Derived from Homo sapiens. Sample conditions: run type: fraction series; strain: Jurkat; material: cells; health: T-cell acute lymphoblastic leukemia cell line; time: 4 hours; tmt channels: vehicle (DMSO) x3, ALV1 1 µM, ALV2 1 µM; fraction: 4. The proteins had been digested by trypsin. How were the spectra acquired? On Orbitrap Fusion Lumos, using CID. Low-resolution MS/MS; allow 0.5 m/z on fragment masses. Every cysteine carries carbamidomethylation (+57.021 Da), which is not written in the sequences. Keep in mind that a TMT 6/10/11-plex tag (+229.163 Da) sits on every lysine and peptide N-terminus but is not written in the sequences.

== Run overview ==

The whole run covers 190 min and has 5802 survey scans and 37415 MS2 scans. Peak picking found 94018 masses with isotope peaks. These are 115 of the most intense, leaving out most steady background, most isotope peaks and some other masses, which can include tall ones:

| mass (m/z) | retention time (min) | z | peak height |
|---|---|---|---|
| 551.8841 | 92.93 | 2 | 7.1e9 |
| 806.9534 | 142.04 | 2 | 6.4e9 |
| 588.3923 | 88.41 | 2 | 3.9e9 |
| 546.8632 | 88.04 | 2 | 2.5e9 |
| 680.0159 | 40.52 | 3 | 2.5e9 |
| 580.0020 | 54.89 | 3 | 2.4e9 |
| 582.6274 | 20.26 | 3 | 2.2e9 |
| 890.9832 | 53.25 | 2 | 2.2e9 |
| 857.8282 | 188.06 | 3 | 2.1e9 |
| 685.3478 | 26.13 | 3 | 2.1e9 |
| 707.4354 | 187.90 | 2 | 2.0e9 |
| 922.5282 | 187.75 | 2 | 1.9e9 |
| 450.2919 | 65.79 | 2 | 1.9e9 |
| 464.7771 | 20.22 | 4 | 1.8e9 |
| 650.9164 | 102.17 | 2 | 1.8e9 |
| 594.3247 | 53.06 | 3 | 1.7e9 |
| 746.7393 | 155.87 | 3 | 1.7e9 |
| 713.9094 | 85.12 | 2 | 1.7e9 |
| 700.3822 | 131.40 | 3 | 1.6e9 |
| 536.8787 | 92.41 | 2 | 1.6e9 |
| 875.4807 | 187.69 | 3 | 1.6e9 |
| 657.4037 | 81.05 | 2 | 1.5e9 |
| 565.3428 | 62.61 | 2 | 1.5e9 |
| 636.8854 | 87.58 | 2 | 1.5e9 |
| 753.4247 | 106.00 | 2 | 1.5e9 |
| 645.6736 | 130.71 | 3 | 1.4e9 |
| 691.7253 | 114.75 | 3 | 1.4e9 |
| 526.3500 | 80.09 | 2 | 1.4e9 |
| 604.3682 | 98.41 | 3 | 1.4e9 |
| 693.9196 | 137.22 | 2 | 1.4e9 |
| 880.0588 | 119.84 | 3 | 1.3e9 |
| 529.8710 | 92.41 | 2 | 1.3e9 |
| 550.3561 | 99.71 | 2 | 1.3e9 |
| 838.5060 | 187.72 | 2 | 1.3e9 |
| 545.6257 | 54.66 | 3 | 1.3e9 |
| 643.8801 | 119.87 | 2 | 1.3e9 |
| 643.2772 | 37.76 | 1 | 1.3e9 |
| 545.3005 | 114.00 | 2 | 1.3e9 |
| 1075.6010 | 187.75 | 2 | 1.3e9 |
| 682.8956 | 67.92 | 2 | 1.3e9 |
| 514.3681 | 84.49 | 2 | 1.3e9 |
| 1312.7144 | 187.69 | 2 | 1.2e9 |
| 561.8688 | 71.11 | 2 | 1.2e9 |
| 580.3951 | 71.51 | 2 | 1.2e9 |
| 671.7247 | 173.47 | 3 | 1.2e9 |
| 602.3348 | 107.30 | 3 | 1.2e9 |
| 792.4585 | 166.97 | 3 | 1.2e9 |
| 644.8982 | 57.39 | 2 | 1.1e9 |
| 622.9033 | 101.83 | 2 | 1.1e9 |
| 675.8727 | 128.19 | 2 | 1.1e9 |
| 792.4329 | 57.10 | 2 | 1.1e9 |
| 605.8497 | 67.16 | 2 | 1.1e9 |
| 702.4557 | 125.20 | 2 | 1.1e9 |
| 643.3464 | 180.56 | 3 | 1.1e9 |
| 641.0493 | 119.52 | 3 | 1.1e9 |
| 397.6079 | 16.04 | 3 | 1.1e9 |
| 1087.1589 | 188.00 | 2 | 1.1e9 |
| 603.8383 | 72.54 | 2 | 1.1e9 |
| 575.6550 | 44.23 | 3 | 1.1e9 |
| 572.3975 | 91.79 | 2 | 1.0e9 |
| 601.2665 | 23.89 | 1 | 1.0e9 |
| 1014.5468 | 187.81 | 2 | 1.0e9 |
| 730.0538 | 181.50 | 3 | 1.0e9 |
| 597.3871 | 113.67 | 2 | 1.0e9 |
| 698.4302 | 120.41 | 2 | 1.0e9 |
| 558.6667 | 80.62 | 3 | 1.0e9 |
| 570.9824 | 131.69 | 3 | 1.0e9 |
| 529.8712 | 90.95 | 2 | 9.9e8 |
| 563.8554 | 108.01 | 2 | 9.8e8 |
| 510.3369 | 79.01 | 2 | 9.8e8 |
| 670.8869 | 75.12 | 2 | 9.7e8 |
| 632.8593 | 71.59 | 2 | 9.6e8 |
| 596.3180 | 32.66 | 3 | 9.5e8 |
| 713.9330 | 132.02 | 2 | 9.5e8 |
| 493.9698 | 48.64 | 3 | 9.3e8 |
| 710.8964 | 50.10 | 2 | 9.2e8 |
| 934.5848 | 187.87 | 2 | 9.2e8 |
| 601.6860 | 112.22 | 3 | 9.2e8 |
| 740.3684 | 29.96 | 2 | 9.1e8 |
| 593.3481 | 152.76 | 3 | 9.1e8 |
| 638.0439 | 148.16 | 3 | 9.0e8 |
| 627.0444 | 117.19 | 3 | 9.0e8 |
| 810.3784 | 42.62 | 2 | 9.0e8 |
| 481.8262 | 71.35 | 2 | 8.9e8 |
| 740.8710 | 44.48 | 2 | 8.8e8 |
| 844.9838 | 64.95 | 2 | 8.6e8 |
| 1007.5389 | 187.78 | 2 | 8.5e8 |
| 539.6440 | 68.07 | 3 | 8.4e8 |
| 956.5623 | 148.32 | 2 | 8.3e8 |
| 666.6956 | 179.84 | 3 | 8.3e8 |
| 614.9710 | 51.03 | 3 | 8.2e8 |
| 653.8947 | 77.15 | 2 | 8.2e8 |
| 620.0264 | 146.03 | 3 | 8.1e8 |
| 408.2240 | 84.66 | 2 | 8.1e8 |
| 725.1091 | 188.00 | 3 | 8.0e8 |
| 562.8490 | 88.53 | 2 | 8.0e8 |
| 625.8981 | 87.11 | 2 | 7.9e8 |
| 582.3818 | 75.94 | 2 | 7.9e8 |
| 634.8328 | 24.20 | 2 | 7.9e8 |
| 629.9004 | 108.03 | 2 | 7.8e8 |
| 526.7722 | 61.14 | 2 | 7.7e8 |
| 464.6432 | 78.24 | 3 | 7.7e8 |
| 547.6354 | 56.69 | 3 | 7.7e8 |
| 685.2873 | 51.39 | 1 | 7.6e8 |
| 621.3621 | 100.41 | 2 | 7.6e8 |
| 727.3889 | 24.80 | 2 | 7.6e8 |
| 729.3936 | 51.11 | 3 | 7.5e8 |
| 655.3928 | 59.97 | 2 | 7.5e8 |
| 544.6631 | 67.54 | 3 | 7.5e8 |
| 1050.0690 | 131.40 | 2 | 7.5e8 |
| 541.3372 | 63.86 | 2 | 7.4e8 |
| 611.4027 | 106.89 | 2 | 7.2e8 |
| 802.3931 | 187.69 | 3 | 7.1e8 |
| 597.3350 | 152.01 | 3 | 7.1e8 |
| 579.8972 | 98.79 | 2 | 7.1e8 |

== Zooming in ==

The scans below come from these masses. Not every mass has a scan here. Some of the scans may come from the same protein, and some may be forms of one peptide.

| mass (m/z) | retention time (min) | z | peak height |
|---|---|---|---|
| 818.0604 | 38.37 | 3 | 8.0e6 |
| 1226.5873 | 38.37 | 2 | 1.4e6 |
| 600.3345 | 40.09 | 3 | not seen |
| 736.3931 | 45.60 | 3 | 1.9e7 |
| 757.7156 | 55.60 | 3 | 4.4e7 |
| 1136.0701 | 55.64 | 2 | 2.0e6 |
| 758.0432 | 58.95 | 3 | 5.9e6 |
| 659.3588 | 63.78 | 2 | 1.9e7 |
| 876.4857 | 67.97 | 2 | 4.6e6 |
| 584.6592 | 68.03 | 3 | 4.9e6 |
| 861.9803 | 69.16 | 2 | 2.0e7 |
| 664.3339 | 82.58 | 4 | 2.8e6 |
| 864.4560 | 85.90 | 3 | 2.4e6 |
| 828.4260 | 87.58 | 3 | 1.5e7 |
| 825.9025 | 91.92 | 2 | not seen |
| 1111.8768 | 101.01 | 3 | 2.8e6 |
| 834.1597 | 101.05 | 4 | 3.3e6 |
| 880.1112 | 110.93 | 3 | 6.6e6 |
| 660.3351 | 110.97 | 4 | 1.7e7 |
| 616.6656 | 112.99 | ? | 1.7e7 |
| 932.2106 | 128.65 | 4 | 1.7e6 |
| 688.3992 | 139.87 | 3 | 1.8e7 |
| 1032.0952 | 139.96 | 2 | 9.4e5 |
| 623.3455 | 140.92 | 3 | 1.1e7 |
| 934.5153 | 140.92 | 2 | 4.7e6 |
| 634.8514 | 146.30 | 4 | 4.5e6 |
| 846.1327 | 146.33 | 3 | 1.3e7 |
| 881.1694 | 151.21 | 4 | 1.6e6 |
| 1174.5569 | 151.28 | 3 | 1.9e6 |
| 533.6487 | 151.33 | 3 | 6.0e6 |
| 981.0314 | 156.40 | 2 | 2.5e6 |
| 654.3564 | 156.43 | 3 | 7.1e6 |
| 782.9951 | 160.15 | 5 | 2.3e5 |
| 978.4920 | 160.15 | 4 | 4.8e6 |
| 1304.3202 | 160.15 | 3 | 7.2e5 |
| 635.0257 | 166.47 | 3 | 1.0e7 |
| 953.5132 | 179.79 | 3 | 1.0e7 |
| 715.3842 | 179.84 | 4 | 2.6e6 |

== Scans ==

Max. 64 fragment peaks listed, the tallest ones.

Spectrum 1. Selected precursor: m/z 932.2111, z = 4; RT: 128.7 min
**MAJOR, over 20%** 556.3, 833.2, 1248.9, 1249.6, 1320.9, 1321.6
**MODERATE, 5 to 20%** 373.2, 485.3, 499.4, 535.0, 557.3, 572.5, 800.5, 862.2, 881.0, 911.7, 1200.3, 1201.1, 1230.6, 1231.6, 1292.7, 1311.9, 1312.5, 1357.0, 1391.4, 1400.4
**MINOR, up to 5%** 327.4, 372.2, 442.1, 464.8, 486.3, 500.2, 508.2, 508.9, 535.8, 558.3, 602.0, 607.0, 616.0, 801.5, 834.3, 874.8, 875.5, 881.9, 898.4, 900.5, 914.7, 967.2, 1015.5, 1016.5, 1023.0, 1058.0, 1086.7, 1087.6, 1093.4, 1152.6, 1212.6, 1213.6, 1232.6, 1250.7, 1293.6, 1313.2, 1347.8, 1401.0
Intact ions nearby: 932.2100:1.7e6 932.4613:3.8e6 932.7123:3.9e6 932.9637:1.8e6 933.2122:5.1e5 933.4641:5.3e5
Best hit: AAIAPFQSAGSPPELQGLPELHEECEGNHPSAR (90%)
Peak labels:
  833.2 y14 2+ or y22 3+
  1248.9 y22 2+
  556.3 b4
  1320.9 y24 2+
  1230.6 b11
  1231.6 b11 isotope
  800.5 b6
  1200.3 y21 2+
  557.3 b4 isotope
  485.3 b3
  1015.5 b8
  801.5 b6 isotope
  372.2 b2
  1213.6 b11-NH3
  1086.7 b9
  486.3 b3 isotope
  1152.6 b21 2+
  1016.5 b8 isotope

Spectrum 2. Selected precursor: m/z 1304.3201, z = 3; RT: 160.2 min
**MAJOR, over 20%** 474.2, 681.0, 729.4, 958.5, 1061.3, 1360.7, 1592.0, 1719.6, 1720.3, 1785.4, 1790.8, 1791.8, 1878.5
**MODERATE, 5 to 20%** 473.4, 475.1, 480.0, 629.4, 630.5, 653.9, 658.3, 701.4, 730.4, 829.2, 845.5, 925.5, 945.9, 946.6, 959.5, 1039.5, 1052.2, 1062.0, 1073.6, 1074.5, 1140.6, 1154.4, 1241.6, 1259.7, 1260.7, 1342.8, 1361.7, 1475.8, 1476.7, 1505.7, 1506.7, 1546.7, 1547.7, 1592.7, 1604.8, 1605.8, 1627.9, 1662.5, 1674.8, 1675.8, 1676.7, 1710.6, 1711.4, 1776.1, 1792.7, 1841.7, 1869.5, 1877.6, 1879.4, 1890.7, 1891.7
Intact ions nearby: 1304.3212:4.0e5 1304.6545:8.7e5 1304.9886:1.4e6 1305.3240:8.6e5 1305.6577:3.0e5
Best hit: LMPSAPVNTTTYVADTESEQADTWDLSERPK (99%)
Peak labels:
  1720.3 b29 2+
  1061.3 y16 2+
  681.0 y9 2+
  1592.0 y26 2+
  729.4 b5
  1791.8 b15 isotope
  958.5 y6
  1790.8 b15
  1360.7 y9
  474.2 b2
  1475.8 y10
  1675.8 b14
  1604.8 b13
  1073.6 y7
  1361.7 y9 isotope
  480.0 y6 2+
  1605.8 b13 isotope
  845.5 y5
  1505.7 b12
  1154.4 y18 2+
  1546.7 y11
  925.5 b7
  730.4 b5 isotope
  1259.7 y8
  1039.5 b8
  946.6 b16 2+
  1547.7 y11 isotope
  1074.5 y7 isotope
  473.4 y2
  1676.7 b14 isotope
  658.3 b4
  1890.7 y14
  1674.8 y12
  1476.7 y10 isotope
  630.5 y8 2+
  475.1 b2 isotope
  945.9 y14 2+
  1662.5 y28-NH3 2+
  959.5 y6 isotope
  1140.6 b9
  629.4 y3
  701.4 a5
  1506.7 b12 isotope

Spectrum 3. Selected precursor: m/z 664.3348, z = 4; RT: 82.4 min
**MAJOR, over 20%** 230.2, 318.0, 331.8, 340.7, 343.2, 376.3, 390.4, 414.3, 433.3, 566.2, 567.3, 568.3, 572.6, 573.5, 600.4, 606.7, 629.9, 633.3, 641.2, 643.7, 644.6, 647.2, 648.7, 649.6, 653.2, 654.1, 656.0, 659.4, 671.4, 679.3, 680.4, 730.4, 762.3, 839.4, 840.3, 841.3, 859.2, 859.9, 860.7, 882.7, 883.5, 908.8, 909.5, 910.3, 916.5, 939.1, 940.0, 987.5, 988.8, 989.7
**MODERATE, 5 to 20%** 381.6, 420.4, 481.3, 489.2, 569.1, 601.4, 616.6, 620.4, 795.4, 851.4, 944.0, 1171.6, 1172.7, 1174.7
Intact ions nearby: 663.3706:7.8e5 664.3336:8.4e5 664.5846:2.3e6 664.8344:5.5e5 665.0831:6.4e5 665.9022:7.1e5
Best hit: VHTIVISVQHDEEVCLDEM[+15.9949]R (90%)
Peak labels:
  656.0 y10 2+
  659.4 y16 3+ or b15 3+
  988.8 b15 2+
  859.2 b13 2+
  730.4 b11 2+ or y18 3+
  566.2 y4
  390.4 b5 2+
  680.4 b4
  839.4 y6
  908.8 b14 2+
  679.3 y5
  420.4 y6 2+

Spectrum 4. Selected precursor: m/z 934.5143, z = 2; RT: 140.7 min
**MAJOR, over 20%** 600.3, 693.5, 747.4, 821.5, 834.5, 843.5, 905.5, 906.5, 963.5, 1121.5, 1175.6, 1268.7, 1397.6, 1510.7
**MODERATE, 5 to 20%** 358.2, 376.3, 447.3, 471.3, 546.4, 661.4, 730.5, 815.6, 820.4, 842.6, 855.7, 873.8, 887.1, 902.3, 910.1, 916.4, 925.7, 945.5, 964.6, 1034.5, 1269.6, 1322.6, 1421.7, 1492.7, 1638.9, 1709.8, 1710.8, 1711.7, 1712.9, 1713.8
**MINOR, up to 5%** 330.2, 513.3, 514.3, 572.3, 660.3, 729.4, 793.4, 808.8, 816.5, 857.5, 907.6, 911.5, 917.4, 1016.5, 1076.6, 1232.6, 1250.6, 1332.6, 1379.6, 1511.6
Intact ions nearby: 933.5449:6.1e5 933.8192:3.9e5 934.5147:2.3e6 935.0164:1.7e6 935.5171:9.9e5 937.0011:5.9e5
Best hit: QLEFSEPDFVAK (99%)
Peak labels:
  905.5 y6
  693.5 y4
  963.5 b6
  1175.6 b8
  600.3 b3
  1268.7 y9
  906.5 y6 isotope
  1121.5 y8
  747.4 b4
  1510.7 y11
  834.5 b5
  1397.6 y10
  1421.7 b10
  925.7 prec-H2O 2+
  358.2 b1
  1492.7 b11
  447.3 y2
  471.3 b2
  376.3 y1
  1034.5 y7
  730.5 b4-NH3
  945.5 b6-H2O
  1322.6 b9
  964.6 b6 isotope
  546.4 y3
  1269.6 y9 isotope
  1250.6 y9-H2O
  1511.6 y11 isotope
  572.3 a3
  330.2 a1
  1016.5 y7-H2O
  729.4 b4-H2O
  1379.6 y10-H2O

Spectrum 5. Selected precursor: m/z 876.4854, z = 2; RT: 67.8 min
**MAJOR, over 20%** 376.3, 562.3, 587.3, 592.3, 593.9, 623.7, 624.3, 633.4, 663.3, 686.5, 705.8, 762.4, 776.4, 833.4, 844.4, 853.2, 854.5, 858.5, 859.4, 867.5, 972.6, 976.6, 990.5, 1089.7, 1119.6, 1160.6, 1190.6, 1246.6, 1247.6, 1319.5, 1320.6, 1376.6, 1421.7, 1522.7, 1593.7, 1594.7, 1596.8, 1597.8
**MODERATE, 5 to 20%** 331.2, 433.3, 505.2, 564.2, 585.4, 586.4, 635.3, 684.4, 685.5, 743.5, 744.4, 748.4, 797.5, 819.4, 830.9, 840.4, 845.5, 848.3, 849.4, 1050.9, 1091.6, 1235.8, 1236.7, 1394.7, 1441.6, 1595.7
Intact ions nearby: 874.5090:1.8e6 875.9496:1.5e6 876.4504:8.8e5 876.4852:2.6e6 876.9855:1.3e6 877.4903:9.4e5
Best hit: TTCALTLEAGEK (99%)
Peak labels:
  1119.6 b8
  633.4 y4
  776.4 b5
  976.6 y7
  867.5 prec-H2O 2+
  762.4 y5
  1421.7 y11
  376.3 y1
  663.3 b4
  562.3 y3
  990.5 b7
  1376.6 b11
  1247.6 b10
  1190.6 b9
  1089.7 y8
  1160.6 y9
  1320.6 y10
  972.6 b7-H2O
  592.3 b3
  744.4 y5-H2O
  849.4 a6
  748.4 a5
  505.2 y2
  1091.6 a8
  331.2 b1
  635.3 a4
  564.2 a3

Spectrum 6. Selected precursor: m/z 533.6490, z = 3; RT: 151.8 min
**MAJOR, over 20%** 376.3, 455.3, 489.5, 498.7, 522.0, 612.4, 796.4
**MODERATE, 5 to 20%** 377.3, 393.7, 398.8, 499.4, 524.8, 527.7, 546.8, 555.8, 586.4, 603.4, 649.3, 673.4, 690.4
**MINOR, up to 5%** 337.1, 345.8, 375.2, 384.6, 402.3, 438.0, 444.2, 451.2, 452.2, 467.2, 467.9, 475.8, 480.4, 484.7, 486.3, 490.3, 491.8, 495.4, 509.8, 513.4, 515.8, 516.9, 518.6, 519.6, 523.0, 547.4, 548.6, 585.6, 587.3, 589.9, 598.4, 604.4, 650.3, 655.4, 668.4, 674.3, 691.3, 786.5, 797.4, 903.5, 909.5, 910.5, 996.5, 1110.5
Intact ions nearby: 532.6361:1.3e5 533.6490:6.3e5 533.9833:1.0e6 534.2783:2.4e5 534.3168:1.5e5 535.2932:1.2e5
Best hit: NAAYFLSNLK (99%)
Peak labels:
  612.4 b9 2+
  376.3 y1
  455.3 b6 2+
  489.5 y2
  498.7 b7 2+
  796.4 b5
  673.4 y4-NH3
  398.8 b5 2+
  603.4 y3
  527.7 prec-H2O 3+
  546.8 b8-H2O 2+
  555.8 b8 2+
  649.3 b4
  586.4 y3-NH3
  690.4 y4
  377.3 y1 isotope
  909.5 b6
  797.4 b5 isotope
  345.8 y4 2+
  490.3 y2 isotope
  674.3 y4-NH3 isotope
  691.3 y4 isotope
  786.5 y5-NH3
  402.3 y5 2+
  475.8 y6 2+
  604.4 y3 isotope
  650.3 b4 isotope
  910.5 b6 isotope
  587.3 y3-NH3 isotope
  996.5 b7

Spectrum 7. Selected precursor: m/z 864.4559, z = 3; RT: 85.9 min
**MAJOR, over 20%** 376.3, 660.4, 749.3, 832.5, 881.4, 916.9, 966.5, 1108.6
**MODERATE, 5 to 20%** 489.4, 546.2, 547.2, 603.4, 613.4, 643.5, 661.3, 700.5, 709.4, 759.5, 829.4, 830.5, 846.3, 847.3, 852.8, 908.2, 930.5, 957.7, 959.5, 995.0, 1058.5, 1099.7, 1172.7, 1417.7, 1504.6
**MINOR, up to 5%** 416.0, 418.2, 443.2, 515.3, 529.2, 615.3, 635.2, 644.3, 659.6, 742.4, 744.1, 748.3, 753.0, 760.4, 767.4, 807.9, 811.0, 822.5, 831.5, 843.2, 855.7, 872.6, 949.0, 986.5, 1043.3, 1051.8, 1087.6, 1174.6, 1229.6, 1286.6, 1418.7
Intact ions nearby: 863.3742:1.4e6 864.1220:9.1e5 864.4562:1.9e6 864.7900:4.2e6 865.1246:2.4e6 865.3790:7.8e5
Best hit: NVGLSETQNGGMSQEAVGNIK (99%)
Peak labels:
  1108.6 b20 2+
  660.4 y4
  966.5 b17 2+
  916.9 b16 2+
  376.3 y1
  881.4 b15 2+
  759.5 y5
  957.7 b17-H2O 2+
  908.2 b16-H2O 2+
  830.5 y6
  603.4 y3
  829.4 b6
  613.4 b4
  1417.7 b12
  1058.5 b8
  489.4 y2
  995.0 b18 2+
  1172.7 b9
  1099.7 b20-H2O 2+
  959.5 y7
  661.3 y4 isotope
  930.5 b7
  1504.6 b13
  709.4 b12 2+
  1174.6 y9
  760.4 y5 isotope
  443.2 b2
  1286.6 b11
  1087.6 y8
  807.9 b14-H2O 2+
  1418.7 b12 isotope
  1229.6 b10
  753.0 b13 2+
  767.4 y13 2+
  742.4 y5-NH3
  615.3 b10 2+
  822.5 y14-H2O 2+

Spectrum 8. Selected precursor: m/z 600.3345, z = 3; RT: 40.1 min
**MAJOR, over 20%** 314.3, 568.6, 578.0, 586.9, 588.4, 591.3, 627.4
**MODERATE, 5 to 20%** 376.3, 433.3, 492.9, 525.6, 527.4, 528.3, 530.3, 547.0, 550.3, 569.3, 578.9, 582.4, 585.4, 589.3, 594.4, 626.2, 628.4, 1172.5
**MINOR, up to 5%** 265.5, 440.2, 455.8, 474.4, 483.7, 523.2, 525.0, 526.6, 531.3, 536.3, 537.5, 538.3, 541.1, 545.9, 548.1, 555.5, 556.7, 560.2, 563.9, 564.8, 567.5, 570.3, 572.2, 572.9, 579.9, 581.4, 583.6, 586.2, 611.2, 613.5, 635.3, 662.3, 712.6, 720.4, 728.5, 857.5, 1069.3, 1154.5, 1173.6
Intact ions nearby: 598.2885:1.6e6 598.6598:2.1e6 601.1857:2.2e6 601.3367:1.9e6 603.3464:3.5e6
Best hit: HCGLSLSSTPPGK (99%)
Peak labels:
  578.0 b9-H2O 2+
  627.4 y4
  314.3 y4 2+
  586.9 b9 2+
  1172.5 b9
  530.3 y3
  492.9 b7 2+
  376.3 y1
  433.3 y2
  628.4 y4 isotope
  536.3 b8 2+
  1173.6 b9 isotope
  728.5 y5
  531.3 y3 isotope
  635.3 b10 2+

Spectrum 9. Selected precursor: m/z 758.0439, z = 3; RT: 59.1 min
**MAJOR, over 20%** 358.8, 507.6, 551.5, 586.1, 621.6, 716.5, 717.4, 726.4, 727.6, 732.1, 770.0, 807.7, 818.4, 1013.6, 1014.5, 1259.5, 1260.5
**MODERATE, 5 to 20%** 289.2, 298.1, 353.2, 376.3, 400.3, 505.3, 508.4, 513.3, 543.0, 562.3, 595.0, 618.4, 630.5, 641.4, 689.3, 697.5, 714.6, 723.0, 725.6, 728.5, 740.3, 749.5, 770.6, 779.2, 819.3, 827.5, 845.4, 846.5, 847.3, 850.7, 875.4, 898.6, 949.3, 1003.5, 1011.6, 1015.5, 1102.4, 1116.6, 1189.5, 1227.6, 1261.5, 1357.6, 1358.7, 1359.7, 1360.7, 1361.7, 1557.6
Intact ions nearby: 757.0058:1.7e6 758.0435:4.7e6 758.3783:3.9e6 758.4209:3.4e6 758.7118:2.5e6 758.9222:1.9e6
Best hit: EN[+0.9840]GGTEPDASAPAEPGWK (85%)
Peak labels:
  507.6 y7 2+
  716.5 y4
  621.6 y10 2+ or b11-H2O 2+
  770.0 b14-H2O 2+
  1013.6 y7
  1259.5 b11
  717.4 y4 isotope
  586.1 y9 2+ or b10-H2O 2+
  818.4 b6
  551.5 b9 2+
  358.8 y4 2+
  689.3 b5
  827.5 b15 2+ or y5-H2O
  543.0 y8 2+
  376.3 y1
  779.2 b14 2+
  949.3 b17 2+ or y17-NH3 2+
  819.3 b6 isotope
  1357.6 y11
  630.5 b11 2+
  595.0 b10 2+
  513.3 b3-H2O
  562.3 y2
  714.6 b13 2+
  845.4 y5

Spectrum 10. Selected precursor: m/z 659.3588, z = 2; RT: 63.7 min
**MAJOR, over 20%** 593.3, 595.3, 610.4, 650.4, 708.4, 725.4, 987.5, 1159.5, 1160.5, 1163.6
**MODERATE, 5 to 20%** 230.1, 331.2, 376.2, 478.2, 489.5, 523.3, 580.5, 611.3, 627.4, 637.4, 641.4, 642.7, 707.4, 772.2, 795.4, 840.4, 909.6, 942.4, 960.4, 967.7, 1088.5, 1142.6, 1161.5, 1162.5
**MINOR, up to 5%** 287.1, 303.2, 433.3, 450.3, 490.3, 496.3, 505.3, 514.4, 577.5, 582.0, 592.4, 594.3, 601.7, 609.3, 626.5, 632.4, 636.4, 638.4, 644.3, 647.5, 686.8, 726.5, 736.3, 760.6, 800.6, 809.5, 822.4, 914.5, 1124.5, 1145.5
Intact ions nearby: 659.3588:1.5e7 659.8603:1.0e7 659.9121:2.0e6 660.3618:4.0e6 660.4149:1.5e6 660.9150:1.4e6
Best hit: TFDDSFK (99%)
Peak labels:
  610.4 y3
  708.4 b4
  593.3 b3
  725.4 y4
  650.4 prec-H2O 2+
  987.5 y6
  376.2 y1
  840.4 y5
  523.3 y2
  331.2 b1
  942.4 b6
  478.2 b2
  795.4 b5
  611.3 y3 isotope
  707.4 y4-H2O
  505.3 y2-H2O
  303.2 a1
  914.5 a6
  594.3 b3 isotope
  592.4 y3-H2O
  450.3 a2
  822.4 y5-H2O
  726.5 y4 isotope

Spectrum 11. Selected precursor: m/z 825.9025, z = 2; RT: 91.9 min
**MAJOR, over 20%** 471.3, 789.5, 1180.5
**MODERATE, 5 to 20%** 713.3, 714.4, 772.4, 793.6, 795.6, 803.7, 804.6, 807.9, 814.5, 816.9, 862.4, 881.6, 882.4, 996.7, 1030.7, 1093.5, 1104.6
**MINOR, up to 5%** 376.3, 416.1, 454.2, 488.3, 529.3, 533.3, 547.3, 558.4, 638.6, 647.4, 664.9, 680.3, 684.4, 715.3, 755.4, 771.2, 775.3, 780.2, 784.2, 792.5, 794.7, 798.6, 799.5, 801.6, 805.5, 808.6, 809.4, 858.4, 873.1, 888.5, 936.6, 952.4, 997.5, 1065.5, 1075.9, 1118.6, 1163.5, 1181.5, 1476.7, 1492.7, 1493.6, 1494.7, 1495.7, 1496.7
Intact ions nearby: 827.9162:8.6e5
Best hit: EEWDYLDPAQR (99%)
Peak labels:
  1180.5 b7
  471.3 y4
  789.5 b4
  816.9 prec-H2O 2+
  772.4 b4-NH3
  862.4 y7
  1065.5 b6
  454.2 y4-NH3
  1181.5 b7 isotope
  488.3 b2
  1163.5 y9
  952.4 b5
  1476.7 b10

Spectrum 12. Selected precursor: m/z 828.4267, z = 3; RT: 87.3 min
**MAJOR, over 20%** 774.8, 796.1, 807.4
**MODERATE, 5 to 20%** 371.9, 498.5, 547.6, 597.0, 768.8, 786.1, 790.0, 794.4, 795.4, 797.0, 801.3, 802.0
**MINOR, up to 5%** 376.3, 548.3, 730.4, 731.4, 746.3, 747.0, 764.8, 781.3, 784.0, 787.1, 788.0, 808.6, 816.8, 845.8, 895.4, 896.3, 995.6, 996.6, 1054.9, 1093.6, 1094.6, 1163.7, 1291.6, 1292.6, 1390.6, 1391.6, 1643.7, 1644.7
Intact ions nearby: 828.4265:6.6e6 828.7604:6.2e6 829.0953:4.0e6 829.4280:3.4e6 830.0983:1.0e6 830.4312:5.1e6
Best hit: SM[+15.9949]GTGDTPGLEVPSS[+79.9663]PLRK (80%); or SM[+15.9949]GTGDTPGLEVPS[+79.9663]SPLRK (5%)
Peak labels, assuming the first:
  796.1 prec-H3PO4 3+
  547.6 y7 2+
  371.9 y4 2+
  794.4 b6
  786.1 y12-H2O 2+
  498.5 y7-H3PO4 2+
  597.0 y8 2+
  845.8 y13 2+
  1054.9 b18 2+
  1390.6 b12
  1391.6 b12 isotope
  1291.6 b11
  895.4 b7
  376.3 y1
  1094.6 y8-H3PO4
  995.6 y7-H3PO4
  1093.6 y7
  1643.7 b15-H3PO4
  896.3 b7 isotope

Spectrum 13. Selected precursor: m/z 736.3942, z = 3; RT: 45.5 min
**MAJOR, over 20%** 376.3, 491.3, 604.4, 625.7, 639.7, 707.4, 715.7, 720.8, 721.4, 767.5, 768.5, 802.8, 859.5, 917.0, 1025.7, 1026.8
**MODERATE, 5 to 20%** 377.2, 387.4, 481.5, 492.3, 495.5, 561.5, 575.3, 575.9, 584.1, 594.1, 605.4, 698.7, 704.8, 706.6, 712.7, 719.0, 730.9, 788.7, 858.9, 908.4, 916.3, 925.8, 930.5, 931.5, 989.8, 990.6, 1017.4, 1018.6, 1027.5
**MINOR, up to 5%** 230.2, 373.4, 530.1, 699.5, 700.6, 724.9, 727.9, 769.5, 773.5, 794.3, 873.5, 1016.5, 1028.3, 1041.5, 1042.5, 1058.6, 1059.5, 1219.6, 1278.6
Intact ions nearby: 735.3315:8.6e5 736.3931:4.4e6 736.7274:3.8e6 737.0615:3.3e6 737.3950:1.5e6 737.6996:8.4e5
Best hit: KGESECQYYIDK (99%)
Peak labels:
  639.7 b7 2+
  802.8 b9 2+
  376.3 y1
  604.4 y3
  767.5 y4
  491.3 y2
  720.8 b8 2+
  495.5 b5 2+
  605.4 y3 isotope
  930.5 y5
  387.4 b3 2+
  575.3 b6 2+
  492.3 y2 isotope
  377.2 y1 isotope
  916.3 b11 2+
  858.9 b10 2+
  1058.6 y6
  773.5 b3

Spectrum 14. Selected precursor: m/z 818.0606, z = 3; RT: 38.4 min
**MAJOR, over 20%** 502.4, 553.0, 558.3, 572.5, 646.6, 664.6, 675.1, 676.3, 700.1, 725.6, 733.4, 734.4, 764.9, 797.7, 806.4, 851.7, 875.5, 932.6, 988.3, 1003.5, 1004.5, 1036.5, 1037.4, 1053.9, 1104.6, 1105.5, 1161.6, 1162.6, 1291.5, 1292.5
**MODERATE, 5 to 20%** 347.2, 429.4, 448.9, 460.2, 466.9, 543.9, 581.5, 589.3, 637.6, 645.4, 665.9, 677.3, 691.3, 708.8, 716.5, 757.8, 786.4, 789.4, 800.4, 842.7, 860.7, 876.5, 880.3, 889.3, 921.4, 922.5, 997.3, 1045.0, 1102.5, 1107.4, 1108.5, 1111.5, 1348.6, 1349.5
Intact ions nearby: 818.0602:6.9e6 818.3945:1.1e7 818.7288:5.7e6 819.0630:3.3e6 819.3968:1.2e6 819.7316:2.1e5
Best hit: ASGLSTEGATGPSADTSGSELDGR (99%)
Peak labels:
  646.6 y13 2+
  675.1 y14 2+
  700.1 b14-H2O 2+
  1104.6 b10
  1161.6 b11
  1003.5 b9
  1036.5 y10
  733.4 y7
  1105.5 b10 isotope
  1291.5 y13
  1162.6 b11 isotope
  851.7 b17-H2O 2+
  725.6 y15 2+
  932.6 b19 2+ or b8
  1037.4 y10 isotope
  664.6 b13-H2O 2+
  558.3 b4
  875.5 b7
  676.3 y6
  734.4 y7 isotope
  665.9 y14-H2O 2+
  1348.6 y14
  876.5 b7 isotope
  921.4 y9
  1349.5 y14 isotope
  460.2 y4
  1107.4 y11
  589.3 y5
  1111.5 b22 2+
  347.2 y3
  860.7 b17 2+
  997.3 b20 2+
  922.5 y9 isotope
  645.4 b5
  1108.5 y11 isotope
  789.4 y17 2+
  708.8 b14 2+
  677.3 y6 isotope

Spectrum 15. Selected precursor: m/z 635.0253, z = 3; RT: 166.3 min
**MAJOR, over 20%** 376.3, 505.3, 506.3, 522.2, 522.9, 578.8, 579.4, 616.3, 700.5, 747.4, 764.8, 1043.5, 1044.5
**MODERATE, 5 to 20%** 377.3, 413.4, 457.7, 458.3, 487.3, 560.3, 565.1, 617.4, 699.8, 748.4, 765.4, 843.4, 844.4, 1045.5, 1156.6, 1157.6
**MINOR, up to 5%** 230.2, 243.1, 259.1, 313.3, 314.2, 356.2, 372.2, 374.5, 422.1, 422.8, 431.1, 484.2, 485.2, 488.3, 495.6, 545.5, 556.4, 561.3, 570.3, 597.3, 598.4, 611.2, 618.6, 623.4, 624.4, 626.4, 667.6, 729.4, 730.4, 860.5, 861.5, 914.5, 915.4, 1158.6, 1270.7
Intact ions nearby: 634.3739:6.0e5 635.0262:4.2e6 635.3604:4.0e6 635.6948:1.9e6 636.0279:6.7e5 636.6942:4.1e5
Best hit: GLCPSVAEIIEEK (99%)
Peak labels:
  376.3 y1
  505.3 y2
  578.8 b9 2+
  764.8 b12 2+
  522.2 b8 2+
  616.3 y3-H2O
  747.4 y4
  1043.5 b8
  506.3 y2 isotope
  377.3 y1 isotope
  617.4 y3-H2O isotope
  699.8 b11 2+
  843.4 b6
  413.4 b6-H2O 2+
  457.7 b7 2+
  560.3 b3
  1156.6 b9
  844.4 b6 isotope
  487.3 y2-H2O
  729.4 y4-H2O
  561.3 b3 isotope
  372.2 a2
  914.5 b7
  860.5 y5
  259.1 a1

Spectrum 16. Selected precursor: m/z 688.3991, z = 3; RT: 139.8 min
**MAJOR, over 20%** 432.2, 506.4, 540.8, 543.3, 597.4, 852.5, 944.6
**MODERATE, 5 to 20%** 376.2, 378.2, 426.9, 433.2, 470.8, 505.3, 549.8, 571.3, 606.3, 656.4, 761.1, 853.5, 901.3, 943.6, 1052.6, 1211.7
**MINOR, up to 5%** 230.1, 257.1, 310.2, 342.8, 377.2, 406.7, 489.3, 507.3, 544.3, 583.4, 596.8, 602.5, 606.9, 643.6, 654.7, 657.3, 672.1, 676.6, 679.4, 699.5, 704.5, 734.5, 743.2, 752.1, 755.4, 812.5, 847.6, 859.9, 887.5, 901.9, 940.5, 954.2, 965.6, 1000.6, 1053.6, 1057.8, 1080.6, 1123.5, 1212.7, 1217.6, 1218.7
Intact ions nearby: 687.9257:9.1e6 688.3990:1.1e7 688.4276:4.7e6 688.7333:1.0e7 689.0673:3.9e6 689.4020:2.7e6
Best hit: AAGAAIAGQASLPVLPGVDR (99%)
Peak labels:
  597.4 b12-H2O 2+
  852.5 y8
  506.4 b10 2+
  540.8 b11-H2O 2+
  944.6 b19 2+
  543.3 y5
  761.1 b15 2+
  853.5 y8 isotope
  549.8 b11 2+
  606.3 b12 2+
  1211.7 b12
  656.4 y6
  571.3 b5
  426.9 y8 2+
  1052.6 y10
  1080.6 b11-H2O
  704.5 b14 2+
  887.5 b18 2+
  965.6 y9
  544.3 y5 isotope
  1212.7 b12 isotope
  1123.5 y11
  1053.6 y10 isotope
  940.5 b9
  657.3 y6 isotope
  812.5 b8

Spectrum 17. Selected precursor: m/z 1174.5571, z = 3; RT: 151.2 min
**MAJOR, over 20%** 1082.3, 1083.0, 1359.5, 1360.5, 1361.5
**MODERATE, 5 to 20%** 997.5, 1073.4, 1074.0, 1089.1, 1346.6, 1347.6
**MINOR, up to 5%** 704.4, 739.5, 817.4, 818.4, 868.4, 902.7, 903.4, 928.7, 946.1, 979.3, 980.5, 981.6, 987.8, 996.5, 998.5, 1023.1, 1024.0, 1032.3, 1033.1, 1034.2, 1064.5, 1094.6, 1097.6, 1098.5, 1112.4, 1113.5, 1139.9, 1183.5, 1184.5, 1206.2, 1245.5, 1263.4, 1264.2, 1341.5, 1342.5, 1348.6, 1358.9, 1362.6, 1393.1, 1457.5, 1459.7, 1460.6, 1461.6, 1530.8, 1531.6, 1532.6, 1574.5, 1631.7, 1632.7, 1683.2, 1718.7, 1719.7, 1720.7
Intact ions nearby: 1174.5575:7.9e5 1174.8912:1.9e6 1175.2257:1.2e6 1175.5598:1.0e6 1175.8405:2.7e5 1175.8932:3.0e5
Best hit: DEETYETFDPPLHSTAIYADEEEFSK (99%)
Peak labels:
  1082.3 y17 2+
  1359.5 b9
  1073.4 y17-H2O 2+ or y17-NH3 2+
  1346.6 y9
  997.5 y6
  998.5 y6 isotope
  1530.8 y11
  1183.5 y8
  1112.4 y7
  704.4 b4
  1184.5 y8 isotope
  980.5 y6-NH3
  1459.7 y10
  1718.7 y13
  1632.7 y12 isotope
  1341.5 b9-H2O
  1631.7 y12
  1094.6 y7-H2O
  1531.6 y11 isotope
  981.6 y6-NH3 isotope

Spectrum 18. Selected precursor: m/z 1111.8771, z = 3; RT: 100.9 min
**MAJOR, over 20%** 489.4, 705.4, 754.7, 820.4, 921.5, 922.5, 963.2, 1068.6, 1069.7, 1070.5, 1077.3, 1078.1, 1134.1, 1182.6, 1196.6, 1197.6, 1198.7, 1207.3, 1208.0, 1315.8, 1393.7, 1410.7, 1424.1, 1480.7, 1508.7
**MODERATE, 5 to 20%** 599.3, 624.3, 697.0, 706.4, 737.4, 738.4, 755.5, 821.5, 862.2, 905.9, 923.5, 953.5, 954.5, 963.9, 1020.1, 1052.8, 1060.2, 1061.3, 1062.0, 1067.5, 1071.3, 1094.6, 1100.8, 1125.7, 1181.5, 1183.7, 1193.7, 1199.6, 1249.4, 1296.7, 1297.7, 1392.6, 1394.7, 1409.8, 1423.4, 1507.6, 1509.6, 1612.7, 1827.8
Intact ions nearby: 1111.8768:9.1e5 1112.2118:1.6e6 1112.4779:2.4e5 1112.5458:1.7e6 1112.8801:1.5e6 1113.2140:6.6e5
Best hit: EQHLSENEPVDTNSDNNLFTDTDLK (99%)
Peak labels:
  1069.7 y17 2+
  1068.6 y7
  1196.6 b8
  1197.6 b8 isotope
  921.5 y6
  1134.1 y18 2+
  922.5 y6 isotope
  963.2 b15 2+
  1077.3 b17 2+
  1207.3 b19 2+
  1424.1 y23 2+
  705.4 y4
  820.4 y5
  489.4 y2
  737.4 b4
  1392.6 b10
  1181.5 y8
  953.5 b6
  1423.4 b23 2+
  1020.1 b16 2+
  1507.6 b11
  1067.5 b7
  1409.8 y10
  706.4 y4 isotope
  697.0 b10 2+
  624.3 b3
  862.2 b13 2+

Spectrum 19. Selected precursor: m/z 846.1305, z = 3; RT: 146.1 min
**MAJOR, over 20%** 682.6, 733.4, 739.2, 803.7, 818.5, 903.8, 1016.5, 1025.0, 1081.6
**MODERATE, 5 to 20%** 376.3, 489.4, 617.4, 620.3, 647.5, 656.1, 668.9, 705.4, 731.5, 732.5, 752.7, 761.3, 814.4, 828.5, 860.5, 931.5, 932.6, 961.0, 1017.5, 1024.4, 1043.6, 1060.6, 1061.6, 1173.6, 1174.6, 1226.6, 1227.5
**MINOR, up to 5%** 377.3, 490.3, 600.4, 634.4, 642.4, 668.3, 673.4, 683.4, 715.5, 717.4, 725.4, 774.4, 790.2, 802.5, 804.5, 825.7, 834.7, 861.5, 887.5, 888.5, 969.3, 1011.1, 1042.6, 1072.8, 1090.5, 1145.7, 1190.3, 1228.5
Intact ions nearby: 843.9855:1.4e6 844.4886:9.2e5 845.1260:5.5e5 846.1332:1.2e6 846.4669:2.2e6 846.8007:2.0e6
Best hit: QWETLEPLHLEAENQIK (99%)
Peak labels:
  803.7 b11 2+
  682.6 b9 2+
  1016.5 b6
  739.2 b10 2+
  903.8 b13 2+
  1017.5 b6 isotope
  761.3 y11 2+
  1060.6 y7
  931.5 y6
  1226.6 b8
  376.3 y1
  731.5 y4
  656.1 y9 2+
  1061.6 y7 isotope
  489.4 y2
  1173.6 y8
  860.5 y5
  1174.6 y8 isotope
  617.4 y3
  1024.4 b15 2+
  1043.6 y7-NH3
  887.5 b5
  861.5 y5 isotope
  825.7 y12 2+
  490.3 y2 isotope
  774.4 b4
  377.3 y1 isotope
  888.5 b5 isotope
  1042.6 y7-H2O
  600.4 y3-NH3

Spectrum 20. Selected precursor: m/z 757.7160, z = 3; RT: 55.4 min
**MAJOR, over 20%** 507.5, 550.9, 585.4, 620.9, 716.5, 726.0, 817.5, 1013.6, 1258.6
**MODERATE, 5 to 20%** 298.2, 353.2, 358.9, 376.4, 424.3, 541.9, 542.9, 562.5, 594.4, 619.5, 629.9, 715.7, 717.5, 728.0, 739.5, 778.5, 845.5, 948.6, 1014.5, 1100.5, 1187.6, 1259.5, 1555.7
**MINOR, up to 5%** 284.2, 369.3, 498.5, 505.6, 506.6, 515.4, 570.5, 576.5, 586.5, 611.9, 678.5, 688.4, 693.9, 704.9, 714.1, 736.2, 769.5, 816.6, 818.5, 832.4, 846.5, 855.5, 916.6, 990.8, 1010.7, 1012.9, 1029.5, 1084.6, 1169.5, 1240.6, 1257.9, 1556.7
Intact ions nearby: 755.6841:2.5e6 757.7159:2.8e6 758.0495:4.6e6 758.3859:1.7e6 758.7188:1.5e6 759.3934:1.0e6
Relative to scan 9, this peptide measures about 0.98 Da lighter. The peaks in common include that scan's y1, y2, y4, y4 2+, y5, y7, y7 2+ and y8 2+.
Best hit: ENGGTEPDASAPAEPGWK (99%)
Peak labels:
  716.5 y4
  507.5 y7 2+
  1013.6 y7
  1258.6 b11
  620.9 b11-H2O 2+
  817.5 b6
  585.4 b10-H2O 2+
  550.9 b9 2+
  358.9 y4 2+
  1014.5 y7 isotope
  778.5 b14 2+
  1259.5 b11 isotope
  717.5 y4 isotope
  376.4 y1
  542.9 y8 2+
  1555.7 b14
  948.6 b17 2+
  728.0 y12 2+
  1187.6 b10
  845.5 y5
  629.9 b11 2+
  562.5 y2
  594.4 b10 2+
  1100.5 b9
  541.9 b9-H2O 2+
  619.5 y3
  769.5 b14-H2O 2+
  714.1 b13 2+
  818.5 b6 isotope
  704.9 b13-H2O 2+
  1240.6 b11-H2O
  678.5 b12 2+
  688.4 b5
  1029.5 b8
  1556.7 b14 isotope
  916.6 y6
  1084.6 y8
  855.5 b16 2+
  1169.5 b10-H2O

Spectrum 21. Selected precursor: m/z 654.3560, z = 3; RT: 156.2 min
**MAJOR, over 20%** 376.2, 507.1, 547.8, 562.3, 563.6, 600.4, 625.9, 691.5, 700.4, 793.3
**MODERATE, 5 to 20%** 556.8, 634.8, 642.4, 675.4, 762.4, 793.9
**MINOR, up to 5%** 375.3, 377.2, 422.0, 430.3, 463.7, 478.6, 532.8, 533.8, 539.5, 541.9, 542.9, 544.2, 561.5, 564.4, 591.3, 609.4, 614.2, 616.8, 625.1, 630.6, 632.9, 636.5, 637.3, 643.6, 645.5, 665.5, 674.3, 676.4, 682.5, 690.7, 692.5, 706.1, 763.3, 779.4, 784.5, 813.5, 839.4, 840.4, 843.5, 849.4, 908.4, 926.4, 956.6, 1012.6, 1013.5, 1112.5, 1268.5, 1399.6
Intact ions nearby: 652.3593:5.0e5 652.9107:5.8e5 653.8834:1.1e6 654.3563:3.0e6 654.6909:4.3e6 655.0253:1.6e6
Best hit: AEPSPQSWSSLWK (99%)
Peak labels:
  691.5 b11-H2O 2+
  562.3 y2
  376.2 y1
  793.3 b12 2+
  547.8 b8-H2O 2+
  625.9 y8 2+
  700.4 b11 2+
  600.4 b9 2+
  634.8 b10-H2O 2+
  556.8 b8 2+
  762.4 y4
  675.4 y3
  614.2 b4
  849.4 y5
  1268.5 b10-H2O
  926.4 b7
  591.3 b9-H2O 2+
  377.2 y1 isotope
  839.4 b6
  908.4 b7-H2O
  430.3 b2
  763.3 y4 isotope
  784.5 b12-H2O 2+
  676.4 y3 isotope
  1112.5 b8
  840.4 b6 isotope

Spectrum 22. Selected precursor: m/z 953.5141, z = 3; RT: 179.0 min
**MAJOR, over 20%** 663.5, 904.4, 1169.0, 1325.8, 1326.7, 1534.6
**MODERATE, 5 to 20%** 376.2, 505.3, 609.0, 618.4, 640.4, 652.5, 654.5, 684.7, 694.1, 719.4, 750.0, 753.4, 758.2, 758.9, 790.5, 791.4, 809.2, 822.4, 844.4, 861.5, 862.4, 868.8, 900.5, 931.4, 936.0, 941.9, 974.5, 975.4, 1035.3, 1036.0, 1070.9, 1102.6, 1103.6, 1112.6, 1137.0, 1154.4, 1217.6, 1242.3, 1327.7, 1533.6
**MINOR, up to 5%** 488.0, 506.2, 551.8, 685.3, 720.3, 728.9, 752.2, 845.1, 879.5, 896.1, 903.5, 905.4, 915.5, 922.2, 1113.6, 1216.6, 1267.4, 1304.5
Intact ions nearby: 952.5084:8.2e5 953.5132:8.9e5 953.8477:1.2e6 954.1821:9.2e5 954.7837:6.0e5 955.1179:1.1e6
Best hit: DQM[+15.9949]LQIQNSTEPDPLLATLEK (99%)
Peak labels:
  1326.7 y10 isotope
  1325.8 y10
  663.5 y10 2+
  505.3 y2
  1533.6 b11
  790.5 y5
  1102.6 b7
  652.5 b9 2+
  609.0 b8 2+
  974.5 b6
  861.5 b5
  1035.3 b16 2+
  719.4 y4
  1070.9 b17 2+
  975.4 b6 isotope
  376.2 y1
  1103.6 b7 isotope
  654.5 y10-H2O 2+
  618.4 y3
  791.4 y5 isotope
  862.4 b5 isotope
  1242.3 b20 2+
  844.4 b5-NH3
  720.3 y4 isotope
  1216.6 b8
  903.5 y6
  506.2 y2 isotope
  922.2 b14 2+
  879.5 y14 2+

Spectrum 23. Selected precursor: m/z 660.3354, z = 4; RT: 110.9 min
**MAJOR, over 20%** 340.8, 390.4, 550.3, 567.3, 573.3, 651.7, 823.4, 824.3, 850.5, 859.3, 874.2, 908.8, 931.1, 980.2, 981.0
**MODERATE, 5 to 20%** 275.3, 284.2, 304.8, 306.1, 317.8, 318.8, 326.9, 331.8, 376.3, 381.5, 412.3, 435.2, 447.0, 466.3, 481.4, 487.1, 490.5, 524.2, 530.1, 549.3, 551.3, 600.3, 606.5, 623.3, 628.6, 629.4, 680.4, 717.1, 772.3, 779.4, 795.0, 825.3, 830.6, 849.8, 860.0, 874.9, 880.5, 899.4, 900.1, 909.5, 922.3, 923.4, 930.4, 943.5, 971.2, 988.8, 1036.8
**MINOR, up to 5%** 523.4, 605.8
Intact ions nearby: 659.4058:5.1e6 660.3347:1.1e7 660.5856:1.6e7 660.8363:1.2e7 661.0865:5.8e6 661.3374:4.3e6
Compared with scan 3, this peptide measures about 16.00 Da lighter. The peaks in common include scan 3's b4, b5 2+, b13 2+, b14 2+ and b15 2+. Moved by the same mass, divided by the ion's charge: scan 3's y4 to 550.3, y6 to 823.4, y6 2+ to 412.3.
Best hit: VHTIVISVQHDEEVCLDEMR (99%)
Peak labels:
  980.2 y16 2+
  859.3 b13 2+
  874.2 y14 2+
  908.8 b14 2+
  823.4 y6
  550.3 y4
  390.4 b5 2+
  567.3 b3
  573.3 b13 3+
  340.8 b4 2+
  824.3 y6 isotope
  930.4 y15 2+
  435.2 y3
  551.3 y4 isotope
  306.1 y2
  412.3 y6 2+
  284.2 b3 2+
  830.6 y13 2+
  549.3 b3-H2O
  988.8 b15 2+
  922.3 y7
  466.3 b2
  447.0 b6 2+
  779.4 b5
  923.4 y7 isotope
  680.4 b4
  717.1 y11 2+
  490.5 b7 2+

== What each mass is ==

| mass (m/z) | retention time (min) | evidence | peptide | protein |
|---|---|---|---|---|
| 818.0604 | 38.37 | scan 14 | ASGLSTEGATGPSADTSGSELDGR | NET1 |
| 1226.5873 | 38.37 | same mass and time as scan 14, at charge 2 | ASGLSTEGATGPSADTSGSELDGR | NET1 |
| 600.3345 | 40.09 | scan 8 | HCGLSLSSTPPGK | CENPU |
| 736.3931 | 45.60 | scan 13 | KGESECQYYIDK | NET1 |
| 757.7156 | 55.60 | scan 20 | ENGGTEPDASAPAEPGWK | ZC3HC1 |
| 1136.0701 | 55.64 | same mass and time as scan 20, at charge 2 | ENGGTEPDASAPAEPGWK | ZC3HC1 |
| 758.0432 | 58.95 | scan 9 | EN[+0.9840]GGTEPDASAPAEPGWK | ZC3HC1 |
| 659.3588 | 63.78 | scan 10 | TFDDSFK | SYNE2 |
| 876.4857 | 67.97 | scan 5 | TTCALTLEAGEK | SYNE2 |
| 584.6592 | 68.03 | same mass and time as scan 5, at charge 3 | TTCALTLEAGEK | SYNE2 |
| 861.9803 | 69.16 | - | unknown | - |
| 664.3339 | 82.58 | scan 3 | VHTIVISVQHDEEVCLDEM[+15.9949]R | MAT2A |
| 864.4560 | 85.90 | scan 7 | NVGLSETQNGGMSQEAVGNIK | DDX18 |
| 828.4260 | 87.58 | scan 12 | SM[+15.9949]GTGDTPGLEVPSS[+79.9663]PLRK (site uncertain) | ZC3HC1 |
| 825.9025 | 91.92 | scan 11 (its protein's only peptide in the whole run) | EEWDYLDPAQR | ZNF189 (rests on one peptide) |
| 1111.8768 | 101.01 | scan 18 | EQHLSENEPVDTNSDNNLFTDTDLK | NBN |
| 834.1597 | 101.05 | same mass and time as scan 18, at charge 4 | EQHLSENEPVDTNSDNNLFTDTDLK | NBN |
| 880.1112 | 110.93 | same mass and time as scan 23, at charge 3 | VHTIVISVQHDEEVCLDEMR | MAT2A |
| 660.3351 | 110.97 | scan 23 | VHTIVISVQHDEEVCLDEMR | MAT2A |
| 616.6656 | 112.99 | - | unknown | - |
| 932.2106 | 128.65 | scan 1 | AAIAPFQSAGSPPELQGLPELHEECEGNHPSAR | NET1 |
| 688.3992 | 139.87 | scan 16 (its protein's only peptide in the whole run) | AAGAAIAGQASLPVLPGVDR | PATZ1 (rests on one peptide) |
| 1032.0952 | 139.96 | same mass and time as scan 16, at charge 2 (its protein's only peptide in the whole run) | AAGAAIAGQASLPVLPGVDR | PATZ1 (rests on one peptide) |
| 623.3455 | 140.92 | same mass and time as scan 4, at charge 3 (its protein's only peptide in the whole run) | QLEFSEPDFVAK | C14orf119 (rests on one peptide) |
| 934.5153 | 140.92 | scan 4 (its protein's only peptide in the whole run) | QLEFSEPDFVAK | C14orf119 (rests on one peptide) |
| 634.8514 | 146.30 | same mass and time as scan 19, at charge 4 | QWETLEPLHLEAENQIK | SYNE2 |
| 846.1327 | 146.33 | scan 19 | QWETLEPLHLEAENQIK | SYNE2 |
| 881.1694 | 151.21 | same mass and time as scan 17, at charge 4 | DEETYETFDPPLHSTAIYADEEEFSK | CENPU |
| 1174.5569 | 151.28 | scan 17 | DEETYETFDPPLHSTAIYADEEEFSK | CENPU |
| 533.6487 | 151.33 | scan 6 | NAAYFLSNLK | CENPU |
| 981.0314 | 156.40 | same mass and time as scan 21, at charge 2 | AEPSPQSWSSLWK | SYNE2 |
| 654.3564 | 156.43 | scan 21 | AEPSPQSWSSLWK | SYNE2 |
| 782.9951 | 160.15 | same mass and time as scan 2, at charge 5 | LMPSAPVNTTTYVADTESEQADTWDLSERPK | NBN |
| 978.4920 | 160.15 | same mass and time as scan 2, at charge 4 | LMPSAPVNTTTYVADTESEQADTWDLSERPK | NBN |
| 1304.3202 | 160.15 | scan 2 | LMPSAPVNTTTYVADTESEQADTWDLSERPK | NBN |
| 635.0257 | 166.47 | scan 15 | GLCPSVAEIIEEK | SYNE2 |
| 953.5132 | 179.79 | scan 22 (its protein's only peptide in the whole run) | DQM[+15.9949]LQIQNSTEPDPLLATLEK | PPP6R3 (rests on one peptide) |
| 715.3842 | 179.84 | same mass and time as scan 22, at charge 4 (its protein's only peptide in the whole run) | DQM[+15.9949]LQIQNSTEPDPLLATLEK | PPP6R3 (rests on one peptide) |

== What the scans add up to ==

- Scans 1, 13 and 14: 3 peptides of Neuroepithelial cell-transforming gene 1 protein (NET1, Q7Z628). These scans cover residues 20-43, 357-368 and 498-530 of its 596 residues.
- Scans 2 and 18: 2 peptides of Nibrin (NBN, O60934). These scans cover residues 352-382 and 505-529 of its 754 residues.
- Scans 5, 10, 15, 19 and 21: 5 peptides of Nesprin-2 (SYNE2, Q8WXH0). These scans cover residues 2712-2728, 3110-3116, 4133-4145, 5346-5358 and 5756-5767 of its 6885 residues.
- Scans 6, 8 and 17: 3 peptides of Centromere protein U (CENPU, Q71F23). These scans cover residues 64-102 and 353-362 of its 418 residues.
- Scans 9, 12 and 20: 2 peptides of Zinc finger C3HC-type protein 1 (ZC3HC1, Q86WB0). These scans cover residues 381-399 and 442-459 of its 502 residues.